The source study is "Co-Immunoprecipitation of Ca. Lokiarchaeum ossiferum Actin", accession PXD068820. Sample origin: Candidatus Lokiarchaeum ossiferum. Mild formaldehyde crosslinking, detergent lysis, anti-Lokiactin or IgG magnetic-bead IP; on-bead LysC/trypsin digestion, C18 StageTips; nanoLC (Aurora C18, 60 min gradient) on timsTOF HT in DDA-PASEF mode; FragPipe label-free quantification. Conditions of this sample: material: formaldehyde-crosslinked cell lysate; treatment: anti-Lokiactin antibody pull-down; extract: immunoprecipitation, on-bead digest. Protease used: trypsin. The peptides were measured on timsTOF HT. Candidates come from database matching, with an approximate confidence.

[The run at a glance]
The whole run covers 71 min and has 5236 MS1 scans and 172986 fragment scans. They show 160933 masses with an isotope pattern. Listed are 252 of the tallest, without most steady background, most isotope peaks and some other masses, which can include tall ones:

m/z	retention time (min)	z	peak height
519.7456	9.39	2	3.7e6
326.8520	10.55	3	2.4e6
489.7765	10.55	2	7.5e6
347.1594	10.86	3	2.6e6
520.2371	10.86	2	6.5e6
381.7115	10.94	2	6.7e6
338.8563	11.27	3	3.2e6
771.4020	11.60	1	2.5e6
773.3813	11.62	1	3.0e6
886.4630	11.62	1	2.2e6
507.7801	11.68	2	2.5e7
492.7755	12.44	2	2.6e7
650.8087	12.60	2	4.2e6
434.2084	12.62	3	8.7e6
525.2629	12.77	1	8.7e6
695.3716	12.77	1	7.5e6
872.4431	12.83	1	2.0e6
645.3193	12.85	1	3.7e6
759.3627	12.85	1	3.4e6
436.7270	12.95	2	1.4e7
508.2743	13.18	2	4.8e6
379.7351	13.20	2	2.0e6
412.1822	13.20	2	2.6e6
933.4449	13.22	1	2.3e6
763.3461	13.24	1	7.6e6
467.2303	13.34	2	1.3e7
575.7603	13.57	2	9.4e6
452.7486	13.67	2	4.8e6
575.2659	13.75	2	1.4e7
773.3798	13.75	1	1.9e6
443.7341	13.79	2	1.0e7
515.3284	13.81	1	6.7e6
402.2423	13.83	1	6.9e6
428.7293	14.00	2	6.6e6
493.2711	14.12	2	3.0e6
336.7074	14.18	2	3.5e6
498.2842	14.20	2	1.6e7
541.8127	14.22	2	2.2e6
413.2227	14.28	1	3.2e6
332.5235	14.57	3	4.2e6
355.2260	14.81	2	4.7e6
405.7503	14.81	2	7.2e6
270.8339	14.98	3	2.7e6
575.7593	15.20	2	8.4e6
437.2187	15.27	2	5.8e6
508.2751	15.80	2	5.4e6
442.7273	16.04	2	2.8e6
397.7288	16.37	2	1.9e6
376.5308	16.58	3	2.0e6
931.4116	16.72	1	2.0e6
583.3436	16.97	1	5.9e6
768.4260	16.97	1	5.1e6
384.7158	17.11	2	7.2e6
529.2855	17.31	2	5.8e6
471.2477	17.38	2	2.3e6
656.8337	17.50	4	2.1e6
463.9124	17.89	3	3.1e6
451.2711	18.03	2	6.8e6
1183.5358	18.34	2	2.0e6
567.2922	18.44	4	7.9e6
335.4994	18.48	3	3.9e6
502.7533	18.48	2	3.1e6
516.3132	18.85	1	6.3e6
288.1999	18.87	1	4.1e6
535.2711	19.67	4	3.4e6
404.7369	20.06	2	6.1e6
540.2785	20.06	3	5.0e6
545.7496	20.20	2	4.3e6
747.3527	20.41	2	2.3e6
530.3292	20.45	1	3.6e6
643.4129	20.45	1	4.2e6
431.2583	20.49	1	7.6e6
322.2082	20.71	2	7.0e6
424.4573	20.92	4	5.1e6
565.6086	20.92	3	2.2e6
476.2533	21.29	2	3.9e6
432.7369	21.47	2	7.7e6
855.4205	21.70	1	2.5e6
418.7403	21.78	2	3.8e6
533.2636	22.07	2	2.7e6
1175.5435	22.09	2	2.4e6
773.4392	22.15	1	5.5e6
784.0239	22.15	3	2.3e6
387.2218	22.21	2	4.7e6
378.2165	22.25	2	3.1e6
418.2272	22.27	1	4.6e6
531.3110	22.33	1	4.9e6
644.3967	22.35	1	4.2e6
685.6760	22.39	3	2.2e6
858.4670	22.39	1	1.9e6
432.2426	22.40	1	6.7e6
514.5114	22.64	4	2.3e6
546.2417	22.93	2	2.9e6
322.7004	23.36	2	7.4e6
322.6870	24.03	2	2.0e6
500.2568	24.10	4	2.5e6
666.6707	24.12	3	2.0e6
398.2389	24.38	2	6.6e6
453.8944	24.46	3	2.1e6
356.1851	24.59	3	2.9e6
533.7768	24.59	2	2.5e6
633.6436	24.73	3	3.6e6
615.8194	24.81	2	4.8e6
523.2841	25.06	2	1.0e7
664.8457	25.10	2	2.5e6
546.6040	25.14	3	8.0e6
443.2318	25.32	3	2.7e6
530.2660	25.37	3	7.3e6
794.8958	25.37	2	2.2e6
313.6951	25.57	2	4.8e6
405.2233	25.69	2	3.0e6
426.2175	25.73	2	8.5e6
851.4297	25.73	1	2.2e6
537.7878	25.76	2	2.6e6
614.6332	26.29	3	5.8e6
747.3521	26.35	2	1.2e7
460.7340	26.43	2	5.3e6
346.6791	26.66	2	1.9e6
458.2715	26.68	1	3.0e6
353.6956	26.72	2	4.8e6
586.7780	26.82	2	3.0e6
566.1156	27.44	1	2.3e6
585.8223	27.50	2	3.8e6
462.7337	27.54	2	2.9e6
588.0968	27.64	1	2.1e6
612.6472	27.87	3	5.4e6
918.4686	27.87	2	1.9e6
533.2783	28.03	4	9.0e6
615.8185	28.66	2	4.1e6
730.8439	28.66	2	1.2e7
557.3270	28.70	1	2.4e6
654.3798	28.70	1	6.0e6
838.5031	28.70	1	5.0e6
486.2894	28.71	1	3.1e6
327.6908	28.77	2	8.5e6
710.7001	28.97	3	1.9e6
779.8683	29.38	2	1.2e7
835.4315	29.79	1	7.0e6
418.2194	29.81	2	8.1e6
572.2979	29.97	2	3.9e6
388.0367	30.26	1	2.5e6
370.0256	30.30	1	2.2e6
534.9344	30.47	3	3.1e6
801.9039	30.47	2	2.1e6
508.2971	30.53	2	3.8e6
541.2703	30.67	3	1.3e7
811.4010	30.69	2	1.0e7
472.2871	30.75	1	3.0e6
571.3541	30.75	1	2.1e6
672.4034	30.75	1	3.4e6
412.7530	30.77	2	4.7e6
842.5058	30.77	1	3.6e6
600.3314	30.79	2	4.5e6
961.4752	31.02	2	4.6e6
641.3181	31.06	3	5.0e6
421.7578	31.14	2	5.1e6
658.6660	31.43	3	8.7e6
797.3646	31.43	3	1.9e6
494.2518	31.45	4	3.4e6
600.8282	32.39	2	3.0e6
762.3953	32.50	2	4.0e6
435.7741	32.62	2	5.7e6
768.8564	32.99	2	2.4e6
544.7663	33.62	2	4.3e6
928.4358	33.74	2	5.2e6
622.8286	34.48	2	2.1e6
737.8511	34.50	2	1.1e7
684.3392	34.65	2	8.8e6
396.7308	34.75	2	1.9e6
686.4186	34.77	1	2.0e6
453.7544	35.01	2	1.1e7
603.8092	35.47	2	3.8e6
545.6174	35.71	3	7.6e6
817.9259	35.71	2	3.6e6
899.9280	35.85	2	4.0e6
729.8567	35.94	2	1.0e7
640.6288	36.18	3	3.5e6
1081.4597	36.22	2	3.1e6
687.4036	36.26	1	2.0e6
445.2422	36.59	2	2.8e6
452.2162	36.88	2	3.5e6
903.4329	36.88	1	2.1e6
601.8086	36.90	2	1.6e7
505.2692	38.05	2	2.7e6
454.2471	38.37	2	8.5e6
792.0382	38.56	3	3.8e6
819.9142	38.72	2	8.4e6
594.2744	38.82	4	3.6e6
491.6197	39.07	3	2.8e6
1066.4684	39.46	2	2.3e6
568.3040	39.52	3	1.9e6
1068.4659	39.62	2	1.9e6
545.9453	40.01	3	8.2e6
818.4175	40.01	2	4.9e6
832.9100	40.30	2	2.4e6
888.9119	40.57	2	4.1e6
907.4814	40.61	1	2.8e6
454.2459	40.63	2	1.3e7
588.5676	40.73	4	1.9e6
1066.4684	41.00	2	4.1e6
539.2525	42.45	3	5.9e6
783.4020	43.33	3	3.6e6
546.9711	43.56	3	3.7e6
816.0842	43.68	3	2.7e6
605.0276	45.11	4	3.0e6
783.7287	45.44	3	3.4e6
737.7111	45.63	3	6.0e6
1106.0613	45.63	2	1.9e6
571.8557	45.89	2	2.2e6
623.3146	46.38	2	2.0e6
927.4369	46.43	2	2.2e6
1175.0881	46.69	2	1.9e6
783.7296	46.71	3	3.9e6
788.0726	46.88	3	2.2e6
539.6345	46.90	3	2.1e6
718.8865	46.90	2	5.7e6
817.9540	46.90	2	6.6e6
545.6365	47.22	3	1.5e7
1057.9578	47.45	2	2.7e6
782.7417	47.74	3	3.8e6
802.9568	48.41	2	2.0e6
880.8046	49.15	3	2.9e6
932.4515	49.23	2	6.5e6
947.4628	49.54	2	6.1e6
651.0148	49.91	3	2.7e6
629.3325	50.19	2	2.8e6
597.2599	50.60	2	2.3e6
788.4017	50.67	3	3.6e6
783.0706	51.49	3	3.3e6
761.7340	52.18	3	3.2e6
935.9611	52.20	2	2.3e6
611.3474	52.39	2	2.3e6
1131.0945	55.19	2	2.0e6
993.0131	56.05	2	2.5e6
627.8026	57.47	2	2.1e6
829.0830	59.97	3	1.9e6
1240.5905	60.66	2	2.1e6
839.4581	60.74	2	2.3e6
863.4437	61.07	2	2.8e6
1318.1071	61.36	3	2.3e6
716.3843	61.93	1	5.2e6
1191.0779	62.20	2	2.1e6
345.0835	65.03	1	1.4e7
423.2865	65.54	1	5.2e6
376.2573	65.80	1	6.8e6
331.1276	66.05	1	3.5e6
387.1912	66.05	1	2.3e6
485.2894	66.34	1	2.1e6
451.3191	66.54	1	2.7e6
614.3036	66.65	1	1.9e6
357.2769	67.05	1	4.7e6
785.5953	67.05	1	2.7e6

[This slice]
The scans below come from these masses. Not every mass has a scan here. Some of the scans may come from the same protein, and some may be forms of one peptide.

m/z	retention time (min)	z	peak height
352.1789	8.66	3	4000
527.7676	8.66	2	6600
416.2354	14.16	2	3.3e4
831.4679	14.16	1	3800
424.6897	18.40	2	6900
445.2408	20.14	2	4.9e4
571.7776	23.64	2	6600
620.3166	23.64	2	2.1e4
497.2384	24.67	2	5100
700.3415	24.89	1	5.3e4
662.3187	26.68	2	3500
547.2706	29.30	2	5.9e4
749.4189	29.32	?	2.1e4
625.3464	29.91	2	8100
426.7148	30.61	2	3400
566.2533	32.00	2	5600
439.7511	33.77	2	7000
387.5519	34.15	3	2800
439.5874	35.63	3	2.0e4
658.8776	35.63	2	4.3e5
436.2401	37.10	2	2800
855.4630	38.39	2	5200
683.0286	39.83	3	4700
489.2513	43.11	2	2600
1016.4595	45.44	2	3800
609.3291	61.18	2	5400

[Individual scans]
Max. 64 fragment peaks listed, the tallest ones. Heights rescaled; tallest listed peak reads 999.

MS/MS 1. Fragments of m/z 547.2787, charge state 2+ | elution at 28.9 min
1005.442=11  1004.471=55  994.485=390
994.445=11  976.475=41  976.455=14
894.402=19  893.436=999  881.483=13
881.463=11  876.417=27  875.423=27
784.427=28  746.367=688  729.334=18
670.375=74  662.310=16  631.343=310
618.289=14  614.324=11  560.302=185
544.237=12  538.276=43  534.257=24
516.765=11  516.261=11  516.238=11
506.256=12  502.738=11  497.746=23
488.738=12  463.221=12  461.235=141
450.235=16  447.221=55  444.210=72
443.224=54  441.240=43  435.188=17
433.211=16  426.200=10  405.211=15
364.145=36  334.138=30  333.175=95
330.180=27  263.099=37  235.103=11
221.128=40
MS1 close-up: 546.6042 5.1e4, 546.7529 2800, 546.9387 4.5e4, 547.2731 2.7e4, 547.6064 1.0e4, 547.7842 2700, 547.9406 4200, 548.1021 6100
Peaks accounted for:
- 333.175: y3
- 461.235: y4
- 560.302: y5
- 631.343: y6
- 746.367: y7
- 893.436: y8
- 447.221: y8 2+
- 994.485: y9
- 497.746: y9 2+
- 463.221: b4
- 534.257: b5
- 443.224: y4-H2O
- 444.210: y4-NH3
- 729.334: y7-NH3
- 875.423: y8-H2O
- 876.417: y8-NH3
- 976.475: y9-H2O
- 488.738: y9-H2O 2+
- 330.180: b3-H2O
- 538.276: precursor-H2O 2+
- 334.138: FDA internal
- 433.211: FDAV internal
- 435.188: TFDA internal
Putative peptide: VTFDAVQGEK (prob. 99%)

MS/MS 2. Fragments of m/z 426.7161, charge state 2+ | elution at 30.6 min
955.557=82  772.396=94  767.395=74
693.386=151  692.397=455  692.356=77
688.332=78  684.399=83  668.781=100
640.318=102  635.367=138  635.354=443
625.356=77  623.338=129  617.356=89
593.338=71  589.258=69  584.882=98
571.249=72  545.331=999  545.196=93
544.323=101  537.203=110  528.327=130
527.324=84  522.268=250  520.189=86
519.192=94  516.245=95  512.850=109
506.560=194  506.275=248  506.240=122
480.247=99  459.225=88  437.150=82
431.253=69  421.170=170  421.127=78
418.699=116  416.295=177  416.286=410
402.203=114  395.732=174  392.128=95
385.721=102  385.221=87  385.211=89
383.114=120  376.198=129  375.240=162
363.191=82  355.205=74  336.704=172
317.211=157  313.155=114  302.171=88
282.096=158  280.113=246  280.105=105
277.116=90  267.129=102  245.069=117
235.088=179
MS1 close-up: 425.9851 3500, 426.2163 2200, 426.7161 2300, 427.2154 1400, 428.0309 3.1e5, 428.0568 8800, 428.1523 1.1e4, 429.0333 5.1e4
Peaks accounted for:
- 416.286: y4
- 545.331: y5
- 692.397: y6
- 437.150: b3
- 527.324: y5-H2O
- 280.113: a2
Putative peptide: C(cam)FEVAVK (prob. 85%)

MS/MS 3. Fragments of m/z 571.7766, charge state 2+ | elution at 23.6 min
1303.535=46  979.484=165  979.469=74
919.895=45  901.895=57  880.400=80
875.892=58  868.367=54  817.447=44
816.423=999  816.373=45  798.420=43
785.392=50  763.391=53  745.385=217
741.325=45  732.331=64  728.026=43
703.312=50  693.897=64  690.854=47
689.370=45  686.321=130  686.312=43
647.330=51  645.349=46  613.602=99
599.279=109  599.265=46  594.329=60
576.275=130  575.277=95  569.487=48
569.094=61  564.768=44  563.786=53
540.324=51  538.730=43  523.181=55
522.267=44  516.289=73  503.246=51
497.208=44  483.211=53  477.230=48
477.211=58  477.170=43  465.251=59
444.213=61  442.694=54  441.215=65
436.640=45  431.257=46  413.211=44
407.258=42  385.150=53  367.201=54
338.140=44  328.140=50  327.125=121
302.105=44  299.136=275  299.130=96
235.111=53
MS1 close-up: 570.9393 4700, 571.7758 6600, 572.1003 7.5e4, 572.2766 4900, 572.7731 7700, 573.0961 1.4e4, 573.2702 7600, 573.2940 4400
Peaks accounted for:
- 575.277: y5
- 745.385: y7
- 816.423: y8
- 979.484: y9
- 444.213: y4-NH3
- 798.420: y8-H2O
- 299.136: a2
Putative peptide: YYAGINNEAK (prob. 90%)

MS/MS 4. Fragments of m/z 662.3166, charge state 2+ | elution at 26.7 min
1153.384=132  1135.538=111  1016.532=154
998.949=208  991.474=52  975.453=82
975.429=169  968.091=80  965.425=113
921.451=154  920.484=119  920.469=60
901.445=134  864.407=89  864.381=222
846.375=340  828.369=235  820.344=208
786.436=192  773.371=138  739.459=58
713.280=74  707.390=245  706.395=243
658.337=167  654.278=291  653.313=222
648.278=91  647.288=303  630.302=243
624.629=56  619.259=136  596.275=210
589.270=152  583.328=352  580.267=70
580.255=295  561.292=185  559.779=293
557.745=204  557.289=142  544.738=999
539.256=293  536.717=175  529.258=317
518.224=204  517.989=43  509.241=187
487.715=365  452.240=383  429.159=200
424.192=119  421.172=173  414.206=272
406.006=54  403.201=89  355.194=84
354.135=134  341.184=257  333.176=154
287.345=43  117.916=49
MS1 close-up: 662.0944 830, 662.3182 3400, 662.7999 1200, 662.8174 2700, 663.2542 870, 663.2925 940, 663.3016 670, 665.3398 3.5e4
Peaks accounted for:
- 333.176: y3
- 561.292: y5
- 864.407: y8
- 965.425: y9
- 1135.538: y11
- 991.474: b10
- 630.302: y6-H2O
- 846.375: y8-H2O
- 424.192: y8-NH3 2+
- 341.184: b4-H2O
- 529.258: b6-H2O
- 653.313: precursor-H2O 2+
Putative peptide: STGLTSESIDGEK (prob. 90%)

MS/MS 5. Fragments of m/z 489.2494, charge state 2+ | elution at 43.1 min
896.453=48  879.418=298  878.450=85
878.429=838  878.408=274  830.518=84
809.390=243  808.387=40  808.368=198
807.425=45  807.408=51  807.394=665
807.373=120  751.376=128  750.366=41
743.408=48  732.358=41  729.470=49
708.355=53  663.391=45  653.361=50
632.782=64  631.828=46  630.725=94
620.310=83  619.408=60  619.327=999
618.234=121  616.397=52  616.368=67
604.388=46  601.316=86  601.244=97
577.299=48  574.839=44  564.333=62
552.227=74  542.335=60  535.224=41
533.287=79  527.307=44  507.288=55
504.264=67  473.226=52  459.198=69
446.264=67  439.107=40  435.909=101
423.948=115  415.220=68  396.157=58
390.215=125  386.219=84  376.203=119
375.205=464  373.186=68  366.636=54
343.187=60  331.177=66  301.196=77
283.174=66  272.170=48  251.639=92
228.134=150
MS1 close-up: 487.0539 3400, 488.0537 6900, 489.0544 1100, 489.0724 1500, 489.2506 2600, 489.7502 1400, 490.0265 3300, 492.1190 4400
Peaks accounted for:
- 375.205: y3
- 619.327: y5
- 750.366: y6
- 807.394: y7
- 878.429: y8
- 228.134: b3
- 504.264: y4-H2O
Putative peptide: VAGMPFPMK (prob. 99%)

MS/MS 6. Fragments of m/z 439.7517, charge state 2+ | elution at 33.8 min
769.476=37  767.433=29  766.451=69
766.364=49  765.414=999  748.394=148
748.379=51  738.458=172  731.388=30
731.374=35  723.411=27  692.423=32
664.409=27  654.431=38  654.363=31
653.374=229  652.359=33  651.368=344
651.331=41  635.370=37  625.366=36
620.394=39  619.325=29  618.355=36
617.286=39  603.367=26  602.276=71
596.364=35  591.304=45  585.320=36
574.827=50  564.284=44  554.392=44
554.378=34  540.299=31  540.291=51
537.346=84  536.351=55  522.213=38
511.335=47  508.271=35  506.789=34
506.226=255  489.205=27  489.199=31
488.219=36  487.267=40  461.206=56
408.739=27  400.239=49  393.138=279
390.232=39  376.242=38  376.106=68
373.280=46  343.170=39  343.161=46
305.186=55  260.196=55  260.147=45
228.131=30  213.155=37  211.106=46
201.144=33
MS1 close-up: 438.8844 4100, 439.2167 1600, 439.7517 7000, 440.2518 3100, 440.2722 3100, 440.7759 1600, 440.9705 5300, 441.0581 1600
Peaks accounted for:
- 260.196: y2
- 373.280: y3
- 536.351: y4
- 651.368: y5
- 765.414: y6
- 228.131: b2
- 343.161: b3
- 506.226: b4
- 748.394: y6-NH3
- 211.106: b2-NH3
- 488.219: b4-H2O
- 489.199: b4-NH3
- 602.276: b5-NH3
- 393.138: NDY internal
Putative peptide: INDYILK (prob. 98%)

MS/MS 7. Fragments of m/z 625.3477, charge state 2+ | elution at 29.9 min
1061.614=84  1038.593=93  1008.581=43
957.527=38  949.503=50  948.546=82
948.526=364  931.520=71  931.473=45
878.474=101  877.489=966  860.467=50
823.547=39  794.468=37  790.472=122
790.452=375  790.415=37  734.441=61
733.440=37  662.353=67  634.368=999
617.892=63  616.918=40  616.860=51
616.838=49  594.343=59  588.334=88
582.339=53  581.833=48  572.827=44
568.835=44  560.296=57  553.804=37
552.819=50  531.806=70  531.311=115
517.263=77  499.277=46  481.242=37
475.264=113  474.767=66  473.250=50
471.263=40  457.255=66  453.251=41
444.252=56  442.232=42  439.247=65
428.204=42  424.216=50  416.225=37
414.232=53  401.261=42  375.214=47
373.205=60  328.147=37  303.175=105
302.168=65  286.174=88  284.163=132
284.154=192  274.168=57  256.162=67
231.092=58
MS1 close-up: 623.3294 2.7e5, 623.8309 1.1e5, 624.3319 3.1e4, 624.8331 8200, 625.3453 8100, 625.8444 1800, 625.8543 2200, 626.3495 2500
Peaks accounted for:
- 634.368: y5
- 733.440: y6
- 790.452: y7
- 877.489: y8
- 439.247: y8 2+
- 948.526: y9
- 474.767: y9 2+
- 1061.614: y10
- 531.311: y10 2+
- 581.833: y11 2+
- 302.168: b3
- 373.205: b4
- 517.263: b6
- 860.467: y8-NH3
- 572.827: y11-H2O 2+
- 284.163: b3-H2O
- 442.232: b5-H2O
- 616.838: precursor-NH3 2+
- 286.174: TLA internal
- 582.339: y11 2+ isotope
Putative peptide: STLASGVPSRFK (prob. 99%)

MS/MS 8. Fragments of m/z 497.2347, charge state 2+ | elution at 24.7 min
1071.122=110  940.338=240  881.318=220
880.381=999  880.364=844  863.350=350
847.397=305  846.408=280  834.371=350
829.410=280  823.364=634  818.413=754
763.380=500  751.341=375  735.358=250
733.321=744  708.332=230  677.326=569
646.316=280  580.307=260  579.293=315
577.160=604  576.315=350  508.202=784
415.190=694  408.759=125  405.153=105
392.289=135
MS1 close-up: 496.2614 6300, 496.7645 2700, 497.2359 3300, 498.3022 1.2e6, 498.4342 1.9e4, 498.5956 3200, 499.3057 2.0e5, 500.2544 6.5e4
Peaks accounted for:
- 579.293: y4
- 708.332: y5
- 823.364: y6
- 880.381: y7
- 415.190: b4
- 863.350: y7-NH3
Putative peptide: LGDEQFER (prob. 98%)

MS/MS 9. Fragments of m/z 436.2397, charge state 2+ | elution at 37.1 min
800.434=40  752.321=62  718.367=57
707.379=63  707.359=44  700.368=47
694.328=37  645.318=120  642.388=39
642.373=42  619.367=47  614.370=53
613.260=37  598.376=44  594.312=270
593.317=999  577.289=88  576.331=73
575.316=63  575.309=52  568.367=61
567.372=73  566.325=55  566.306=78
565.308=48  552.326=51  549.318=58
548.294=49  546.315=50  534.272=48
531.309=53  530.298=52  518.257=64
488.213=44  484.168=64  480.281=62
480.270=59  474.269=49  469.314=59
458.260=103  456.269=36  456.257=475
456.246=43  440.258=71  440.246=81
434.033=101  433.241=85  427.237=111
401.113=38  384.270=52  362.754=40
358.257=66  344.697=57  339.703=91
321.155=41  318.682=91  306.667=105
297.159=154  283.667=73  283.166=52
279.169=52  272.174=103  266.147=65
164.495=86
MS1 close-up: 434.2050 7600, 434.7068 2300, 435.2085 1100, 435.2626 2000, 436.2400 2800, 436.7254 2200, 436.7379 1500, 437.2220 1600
Peaks accounted for:
- 279.169: y2
- 800.434: y6
- 456.257: b4
- 593.317: b5
- 297.159: b5 2+
- 575.309: b5-H2O
- 344.697: b6-H2O 2+
- 427.237: precursor-H2O 2+
Putative peptide: ARLDHLF (prob. 65%)

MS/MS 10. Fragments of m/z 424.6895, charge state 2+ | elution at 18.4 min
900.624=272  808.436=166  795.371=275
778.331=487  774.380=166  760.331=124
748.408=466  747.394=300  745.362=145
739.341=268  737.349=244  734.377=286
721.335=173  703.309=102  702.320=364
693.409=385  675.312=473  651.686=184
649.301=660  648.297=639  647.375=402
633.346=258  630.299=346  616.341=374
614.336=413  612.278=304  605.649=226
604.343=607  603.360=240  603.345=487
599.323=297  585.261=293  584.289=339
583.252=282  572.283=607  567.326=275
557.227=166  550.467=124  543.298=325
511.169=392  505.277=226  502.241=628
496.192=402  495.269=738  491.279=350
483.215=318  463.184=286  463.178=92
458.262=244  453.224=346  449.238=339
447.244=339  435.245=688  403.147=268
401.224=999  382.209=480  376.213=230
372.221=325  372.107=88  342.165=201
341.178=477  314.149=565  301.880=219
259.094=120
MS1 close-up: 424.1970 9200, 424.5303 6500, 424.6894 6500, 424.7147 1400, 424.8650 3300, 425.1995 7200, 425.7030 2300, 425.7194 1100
Peaks accounted for:
- 463.184: y3
- 648.297: y5
- 572.283: b5
- 259.094: y2-H2O
- 630.299: y5-H2O
- 342.165: b6-H2O 2+
Putative peptide: AEGKWEE (prob. 50%)

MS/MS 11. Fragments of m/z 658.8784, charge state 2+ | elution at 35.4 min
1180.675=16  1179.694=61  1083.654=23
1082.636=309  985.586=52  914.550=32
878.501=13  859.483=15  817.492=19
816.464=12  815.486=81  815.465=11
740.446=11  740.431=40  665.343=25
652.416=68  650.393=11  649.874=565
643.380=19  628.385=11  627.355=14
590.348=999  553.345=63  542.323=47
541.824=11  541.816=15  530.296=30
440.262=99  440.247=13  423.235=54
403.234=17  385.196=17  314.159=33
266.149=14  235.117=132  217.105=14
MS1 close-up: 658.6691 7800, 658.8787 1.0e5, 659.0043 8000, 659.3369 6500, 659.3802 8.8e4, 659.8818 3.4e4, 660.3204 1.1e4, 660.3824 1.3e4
Peaks accounted for:
- 440.262: y4
- 553.345: y5
- 652.416: y6
- 815.486: y7
- 914.550: y8
- 985.586: y9
- 1082.636: y10
- 541.824: y10 2+
- 1179.694: y11
- 590.348: y11 2+
- 235.117: b2
- 665.343: b6
- 423.235: y4-NH3
- 314.159: b3-H2O
- 385.196: b4-H2O
- 859.483: b8-H2O
- 649.874: precursor-H2O 2+
- 266.149: PPA internal
- 530.296: PAVYV internal
- 627.355: PPAVYV internal
- 643.380: PAVYVL internal
Putative peptide: HPPAVYVLPPAR (prob. 99%)

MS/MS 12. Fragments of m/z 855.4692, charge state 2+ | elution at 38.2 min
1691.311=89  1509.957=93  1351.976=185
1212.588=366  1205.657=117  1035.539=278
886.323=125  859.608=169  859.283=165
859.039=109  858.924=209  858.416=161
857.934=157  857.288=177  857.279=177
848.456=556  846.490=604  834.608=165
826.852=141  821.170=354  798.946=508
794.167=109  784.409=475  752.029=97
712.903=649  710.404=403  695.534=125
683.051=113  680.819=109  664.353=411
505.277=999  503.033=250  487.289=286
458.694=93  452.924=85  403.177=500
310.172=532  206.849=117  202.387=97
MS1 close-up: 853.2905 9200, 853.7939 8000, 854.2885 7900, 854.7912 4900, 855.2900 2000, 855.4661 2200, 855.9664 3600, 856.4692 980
Peaks accounted for: none
Putative peptide: no reliable match

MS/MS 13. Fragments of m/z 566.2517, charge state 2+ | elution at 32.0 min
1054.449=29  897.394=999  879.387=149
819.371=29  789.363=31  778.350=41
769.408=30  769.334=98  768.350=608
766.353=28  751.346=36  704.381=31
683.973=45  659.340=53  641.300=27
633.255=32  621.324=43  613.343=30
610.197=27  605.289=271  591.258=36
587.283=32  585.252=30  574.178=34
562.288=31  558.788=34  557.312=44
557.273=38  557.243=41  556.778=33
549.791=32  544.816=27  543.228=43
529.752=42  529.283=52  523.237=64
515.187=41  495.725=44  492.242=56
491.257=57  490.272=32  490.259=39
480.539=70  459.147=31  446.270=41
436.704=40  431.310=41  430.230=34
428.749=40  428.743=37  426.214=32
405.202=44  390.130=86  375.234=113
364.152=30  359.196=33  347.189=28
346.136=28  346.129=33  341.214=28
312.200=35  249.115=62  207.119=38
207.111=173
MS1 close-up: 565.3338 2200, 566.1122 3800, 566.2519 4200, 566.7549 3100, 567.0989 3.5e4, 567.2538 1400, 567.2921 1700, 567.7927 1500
Peaks accounted for:
- 375.234: y3
- 490.259: y4
- 605.289: y5
- 768.350: y6
- 897.394: y7
- 364.152: b3
- 587.283: y5-H2O
- 879.387: y7-H2O
- 346.136: b3-H2O
- 207.111: a2
- 557.243: precursor-H2O 2+
Putative peptide: SFEYDDSIR (prob. 99%)

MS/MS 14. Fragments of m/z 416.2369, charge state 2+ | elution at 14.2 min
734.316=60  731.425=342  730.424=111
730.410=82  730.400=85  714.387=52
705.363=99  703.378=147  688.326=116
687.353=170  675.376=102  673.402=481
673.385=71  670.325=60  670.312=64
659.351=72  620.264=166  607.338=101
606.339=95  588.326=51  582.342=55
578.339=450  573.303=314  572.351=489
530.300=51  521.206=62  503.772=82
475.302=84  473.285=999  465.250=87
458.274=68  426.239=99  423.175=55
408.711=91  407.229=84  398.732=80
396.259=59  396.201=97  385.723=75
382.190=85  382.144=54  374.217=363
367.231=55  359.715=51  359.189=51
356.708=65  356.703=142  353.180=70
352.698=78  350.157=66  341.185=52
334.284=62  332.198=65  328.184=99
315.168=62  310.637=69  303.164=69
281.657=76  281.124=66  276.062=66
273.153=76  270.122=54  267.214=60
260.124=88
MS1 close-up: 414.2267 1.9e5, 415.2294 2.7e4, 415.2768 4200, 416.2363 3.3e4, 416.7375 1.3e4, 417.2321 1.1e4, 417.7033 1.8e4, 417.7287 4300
Peaks accounted for:
- 374.217: y3
- 473.285: y4
- 572.351: y5
- 673.402: y6
- 730.424: y7
- 260.124: b3
- 359.189: b4
- 356.708: y7-H2O 2+
- 341.185: b4-H2O
- 407.229: precursor-H2O 2+
Putative peptide: TGTVVAQR (prob. 99%)

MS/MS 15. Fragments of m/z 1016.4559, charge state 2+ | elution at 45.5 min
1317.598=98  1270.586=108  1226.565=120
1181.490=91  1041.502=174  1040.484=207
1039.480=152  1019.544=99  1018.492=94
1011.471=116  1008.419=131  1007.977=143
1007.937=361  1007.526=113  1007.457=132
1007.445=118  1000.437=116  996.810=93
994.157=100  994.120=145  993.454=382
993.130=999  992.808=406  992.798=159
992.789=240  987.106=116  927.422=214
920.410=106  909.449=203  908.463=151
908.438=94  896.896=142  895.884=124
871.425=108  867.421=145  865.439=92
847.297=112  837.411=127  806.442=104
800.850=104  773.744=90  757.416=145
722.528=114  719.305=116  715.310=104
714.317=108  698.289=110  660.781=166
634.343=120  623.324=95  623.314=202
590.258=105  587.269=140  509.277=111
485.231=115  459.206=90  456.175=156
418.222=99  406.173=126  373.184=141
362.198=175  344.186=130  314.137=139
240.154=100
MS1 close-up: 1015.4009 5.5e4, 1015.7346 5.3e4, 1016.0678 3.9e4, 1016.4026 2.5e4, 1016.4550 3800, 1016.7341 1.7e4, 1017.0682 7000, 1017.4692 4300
Peaks accounted for:
- 362.198: y4
- 509.277: y5
- 623.314: y6
- 837.411: y8
- 908.438: y9
- 1039.480: y10
- 344.186: b3
- 459.206: b4
- 714.317: y13-NH3 2+
- 698.289: b6-H2O
- 1007.445: precursor-H2O 2+
- 1007.937: precursor-NH3 2+
Putative peptide: ELTDEQNYMADVNFGTGK (prob. 90%)

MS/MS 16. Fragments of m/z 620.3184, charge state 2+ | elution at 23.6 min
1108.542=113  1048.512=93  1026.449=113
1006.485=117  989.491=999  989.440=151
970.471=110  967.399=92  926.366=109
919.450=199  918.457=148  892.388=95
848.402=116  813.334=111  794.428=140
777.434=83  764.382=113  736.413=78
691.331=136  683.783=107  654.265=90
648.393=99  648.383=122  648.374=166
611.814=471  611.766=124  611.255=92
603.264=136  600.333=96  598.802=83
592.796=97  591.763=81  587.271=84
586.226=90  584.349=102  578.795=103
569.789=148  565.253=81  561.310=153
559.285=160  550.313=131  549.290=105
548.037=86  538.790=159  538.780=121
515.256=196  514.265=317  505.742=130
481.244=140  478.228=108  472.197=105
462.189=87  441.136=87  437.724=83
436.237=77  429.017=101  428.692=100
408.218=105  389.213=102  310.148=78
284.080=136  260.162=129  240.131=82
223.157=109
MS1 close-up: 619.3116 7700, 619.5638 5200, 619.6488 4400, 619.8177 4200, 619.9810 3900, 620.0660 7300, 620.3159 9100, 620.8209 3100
Peaks accounted for:
- 691.331: y6
- 918.457: y8
- 989.491: y9
- 436.237: b4
- 648.383: b6
- 777.434: b7
- 389.213: b7 2+
- 1006.485: b9
- 437.724: b8-NH3 2+
- 223.157: a2
- 611.814: precursor-NH3 2+
Putative peptide: HIANLVENDSK (prob. 99%)

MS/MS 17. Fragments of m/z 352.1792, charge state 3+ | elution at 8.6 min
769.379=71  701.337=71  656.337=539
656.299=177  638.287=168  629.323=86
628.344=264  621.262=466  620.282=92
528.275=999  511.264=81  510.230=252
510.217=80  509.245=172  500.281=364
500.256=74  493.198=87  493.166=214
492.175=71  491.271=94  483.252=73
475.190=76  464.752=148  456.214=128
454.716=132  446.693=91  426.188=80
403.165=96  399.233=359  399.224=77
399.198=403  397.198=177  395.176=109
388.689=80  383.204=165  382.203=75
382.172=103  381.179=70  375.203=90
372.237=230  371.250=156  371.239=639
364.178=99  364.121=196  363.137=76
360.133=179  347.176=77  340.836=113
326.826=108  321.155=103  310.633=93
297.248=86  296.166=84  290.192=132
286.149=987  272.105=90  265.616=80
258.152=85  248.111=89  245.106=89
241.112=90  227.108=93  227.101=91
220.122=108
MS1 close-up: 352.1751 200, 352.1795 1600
Peaks accounted for:
- 399.198: y3
- 656.299: y5
- 769.379: y6
- 286.149: b2
- 399.233: b3
- 528.275: b4
- 656.337: b5
- 397.198: b6 2+
- 454.716: b7 2+
- 382.172: y3-NH3
- 509.245: y4-H2O
- 510.230: y4-NH3
- 638.287: y5-H2O
- 382.203: b3-NH3
- 388.689: b6-NH3 2+
- 258.152: a2
- 371.239: a3
- 500.281: a4
Putative peptide: REIEQHDK (prob. 99%)

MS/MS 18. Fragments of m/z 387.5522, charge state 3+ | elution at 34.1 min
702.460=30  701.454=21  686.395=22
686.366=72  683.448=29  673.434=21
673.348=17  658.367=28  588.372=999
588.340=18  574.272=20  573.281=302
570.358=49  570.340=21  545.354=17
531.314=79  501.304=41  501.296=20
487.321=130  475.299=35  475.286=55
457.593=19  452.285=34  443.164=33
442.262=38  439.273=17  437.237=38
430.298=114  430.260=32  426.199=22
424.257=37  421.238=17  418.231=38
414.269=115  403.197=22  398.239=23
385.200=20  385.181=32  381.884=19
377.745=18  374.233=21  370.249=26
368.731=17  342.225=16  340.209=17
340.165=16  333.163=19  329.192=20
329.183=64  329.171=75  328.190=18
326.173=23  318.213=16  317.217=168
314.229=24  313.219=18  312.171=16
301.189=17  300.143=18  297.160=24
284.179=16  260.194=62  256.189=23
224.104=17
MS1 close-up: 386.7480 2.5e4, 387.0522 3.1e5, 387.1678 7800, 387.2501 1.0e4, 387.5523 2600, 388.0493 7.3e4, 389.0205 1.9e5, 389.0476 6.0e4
Peaks accounted for:
- 260.194: y2
- 374.233: y3
- 475.286: y4
- 588.372: y5
- 573.281: b5
- 686.366: b6
- 570.358: y5-H2O
- 385.200: b7-H2O 2+
- 658.367: a6
- 381.884: precursor-NH3 3+
- 329.183: LTN internal
- 442.262: LTNI internal
Putative peptide: IRGMDLTNIK (prob. 90%)

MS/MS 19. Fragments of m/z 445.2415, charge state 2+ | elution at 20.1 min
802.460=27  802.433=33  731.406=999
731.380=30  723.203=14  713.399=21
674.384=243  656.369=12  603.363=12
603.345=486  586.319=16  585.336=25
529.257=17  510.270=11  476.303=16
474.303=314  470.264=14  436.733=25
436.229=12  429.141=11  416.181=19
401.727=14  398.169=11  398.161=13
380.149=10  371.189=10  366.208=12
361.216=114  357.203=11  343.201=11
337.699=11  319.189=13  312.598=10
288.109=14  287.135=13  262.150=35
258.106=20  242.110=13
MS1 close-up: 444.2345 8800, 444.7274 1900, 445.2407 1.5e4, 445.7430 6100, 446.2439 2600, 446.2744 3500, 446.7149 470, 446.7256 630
Peaks accounted for:
- 262.150: y2
- 361.216: y3
- 474.303: y4
- 603.345: y5
- 674.384: y6
- 337.699: y6 2+
- 731.406: y7
- 366.208: y7 2+
- 802.433: y8
- 401.727: y8 2+
- 287.135: b4
- 416.181: b5
- 529.257: b6
- 585.336: y5-H2O
- 586.319: y5-NH3
- 656.369: y6-H2O
- 713.399: y7-H2O
- 357.203: y7-H2O 2+
- 398.169: b5-H2O
- 436.229: precursor-H2O 2+
- 436.733: precursor-NH3 2+
Putative peptide: SAGAEIVSR (prob. 99%)

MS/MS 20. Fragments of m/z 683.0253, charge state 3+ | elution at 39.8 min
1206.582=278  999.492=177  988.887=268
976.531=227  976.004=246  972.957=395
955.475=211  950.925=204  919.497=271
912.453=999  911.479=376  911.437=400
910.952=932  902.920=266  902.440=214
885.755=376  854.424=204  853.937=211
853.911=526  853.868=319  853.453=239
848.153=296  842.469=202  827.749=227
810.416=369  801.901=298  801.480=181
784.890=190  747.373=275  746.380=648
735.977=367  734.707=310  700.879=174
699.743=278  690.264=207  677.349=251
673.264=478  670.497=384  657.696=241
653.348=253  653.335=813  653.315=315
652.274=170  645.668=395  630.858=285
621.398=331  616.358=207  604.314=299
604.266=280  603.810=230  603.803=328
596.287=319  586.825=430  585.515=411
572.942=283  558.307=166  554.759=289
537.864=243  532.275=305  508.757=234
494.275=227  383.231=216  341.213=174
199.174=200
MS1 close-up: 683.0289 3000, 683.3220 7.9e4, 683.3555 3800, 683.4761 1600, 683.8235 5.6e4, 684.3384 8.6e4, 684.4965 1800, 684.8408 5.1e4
Peaks accounted for: none
Putative peptide: none found

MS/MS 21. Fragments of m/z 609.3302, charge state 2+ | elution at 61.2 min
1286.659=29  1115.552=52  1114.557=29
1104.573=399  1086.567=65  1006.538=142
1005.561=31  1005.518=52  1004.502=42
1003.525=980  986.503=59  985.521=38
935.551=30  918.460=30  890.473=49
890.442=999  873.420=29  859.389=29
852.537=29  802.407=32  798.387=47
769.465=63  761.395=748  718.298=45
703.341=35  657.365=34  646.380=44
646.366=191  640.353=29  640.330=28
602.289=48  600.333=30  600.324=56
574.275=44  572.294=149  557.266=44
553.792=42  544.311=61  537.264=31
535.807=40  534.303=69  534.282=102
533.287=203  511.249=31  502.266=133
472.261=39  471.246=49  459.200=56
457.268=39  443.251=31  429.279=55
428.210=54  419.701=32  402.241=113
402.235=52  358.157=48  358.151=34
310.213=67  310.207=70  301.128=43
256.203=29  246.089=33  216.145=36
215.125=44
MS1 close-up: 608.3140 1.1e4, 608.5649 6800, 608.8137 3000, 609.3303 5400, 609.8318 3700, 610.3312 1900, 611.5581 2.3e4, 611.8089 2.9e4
Peaks accounted for:
- 533.287: y4
- 646.366: y5
- 761.395: y6
- 890.442: y7
- 1003.525: y8
- 502.266: y8 2+
- 1104.573: y9
- 457.268: b4
- 572.294: b5
- 873.420: y7-NH3
- 985.521: y8-H2O
- 986.503: y8-NH3
- 1086.567: y9-H2O
- 310.213: b3-H2O
- 600.324: precursor-H2O 2+
- 246.089: MN internal
- 471.246: LEDL internal
- 472.261: LMNL internal
Putative peptide: ITLEDLMNLR (prob. 98%)

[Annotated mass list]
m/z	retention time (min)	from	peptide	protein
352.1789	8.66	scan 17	REIEQHDK	Phage protein (A0ABY6HUU8)
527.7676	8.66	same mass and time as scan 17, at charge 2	REIEQHDK	Phage protein (A0ABY6HUU8)
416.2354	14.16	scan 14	TGTVVAQR	rpl21e
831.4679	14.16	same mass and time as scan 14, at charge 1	TGTVVAQR	rpl21e
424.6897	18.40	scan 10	AEGKWEE (only a guess)	Phage protein (A0ABY6HUU8), if the peptide is right
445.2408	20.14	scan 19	SAGAEIVSR	DNA-binding protein HMt-2 (A0ABY6HXH5)
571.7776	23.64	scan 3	YYAGINNEAK	Tetratricopeptide repeat protein (A0ABY6HVZ0)
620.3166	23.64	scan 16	HIANLVENDSK	Tetratricopeptide repeat protein (A0ABY6I265)
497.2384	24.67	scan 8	LGDEQFER	Tetratricopeptide repeat protein (A0ABY6I265)
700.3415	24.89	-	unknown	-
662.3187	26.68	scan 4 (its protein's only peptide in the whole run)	STGLTSESIDGEK	ABC transmembrane type-1 domain-containing protein (A0ABY6HP98) (rests on one peptide)
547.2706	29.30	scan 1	VTFDAVQGEK	CSD domain-containing protein (A0ABY6HNC1)
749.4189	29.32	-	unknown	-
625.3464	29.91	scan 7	STLASGVPSRFK	-
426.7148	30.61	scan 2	C(cam)FEVAVK	rpl21e
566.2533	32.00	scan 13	SFEYDDSIR	Uncharacterized protein (A0ABY6HS53)
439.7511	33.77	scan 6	INDYILK	Uncharacterized protein (A0ABY6HS53)
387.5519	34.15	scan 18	IRGMDLTNIK	7,8-dihydro-6-hydroxymethylpterin dimethyltransferase (A0ABY6HT98)
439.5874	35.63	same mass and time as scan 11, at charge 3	HPPAVYVLPPAR	-
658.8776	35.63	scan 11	HPPAVYVLPPAR	-
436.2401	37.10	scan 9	ARLDHLF (uncertain)	Tetratricopeptide repeat protein (A0ABY6HVZ0), if the peptide is right
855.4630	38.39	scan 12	unknown	-
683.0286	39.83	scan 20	unknown	-
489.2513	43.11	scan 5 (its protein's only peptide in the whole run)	VAGMPFPMK	Pyridine nucleotide-disulfide oxidoreductase (A0ABY6HQF3) (rests on one peptide)
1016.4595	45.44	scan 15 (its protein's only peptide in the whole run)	ELTDEQNYMADVNFGTGK	Tubulin-like protein CetZ (A0ABY6HLN4) (rests on one peptide)
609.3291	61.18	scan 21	ITLEDLMNLR	7,8-dihydro-6-hydroxymethylpterin dimethyltransferase (A0ABY6HT98)

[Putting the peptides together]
- Scans 2 and 14: 2 peptides of Large ribosomal subunit protein eL21 (rpl21e, A0ABY6HTB8). These scans cover residues 62-69 and 72-78 of its 107 residues.
- Scans 6 and 13: 2 peptides of Uncharacterized protein (NEF87_001679, A0ABY6HS53). These scans cover residues 502-508 and 534-542 of its 1011 residues.
- Scans 8 and 16: 2 peptides of Tetratricopeptide repeat protein (NEF87_005049, A0ABY6I265). These scans cover residues 212-222 and 346-353 of its 768 residues.
- Scans 18 and 21: 2 peptides of 7,8-dihydro-6-hydroxymethylpterin dimethyltransferase (NEF87_003027, A0ABY6HT98). These scans cover residues 231-240 and 298-307 of its 573 residues.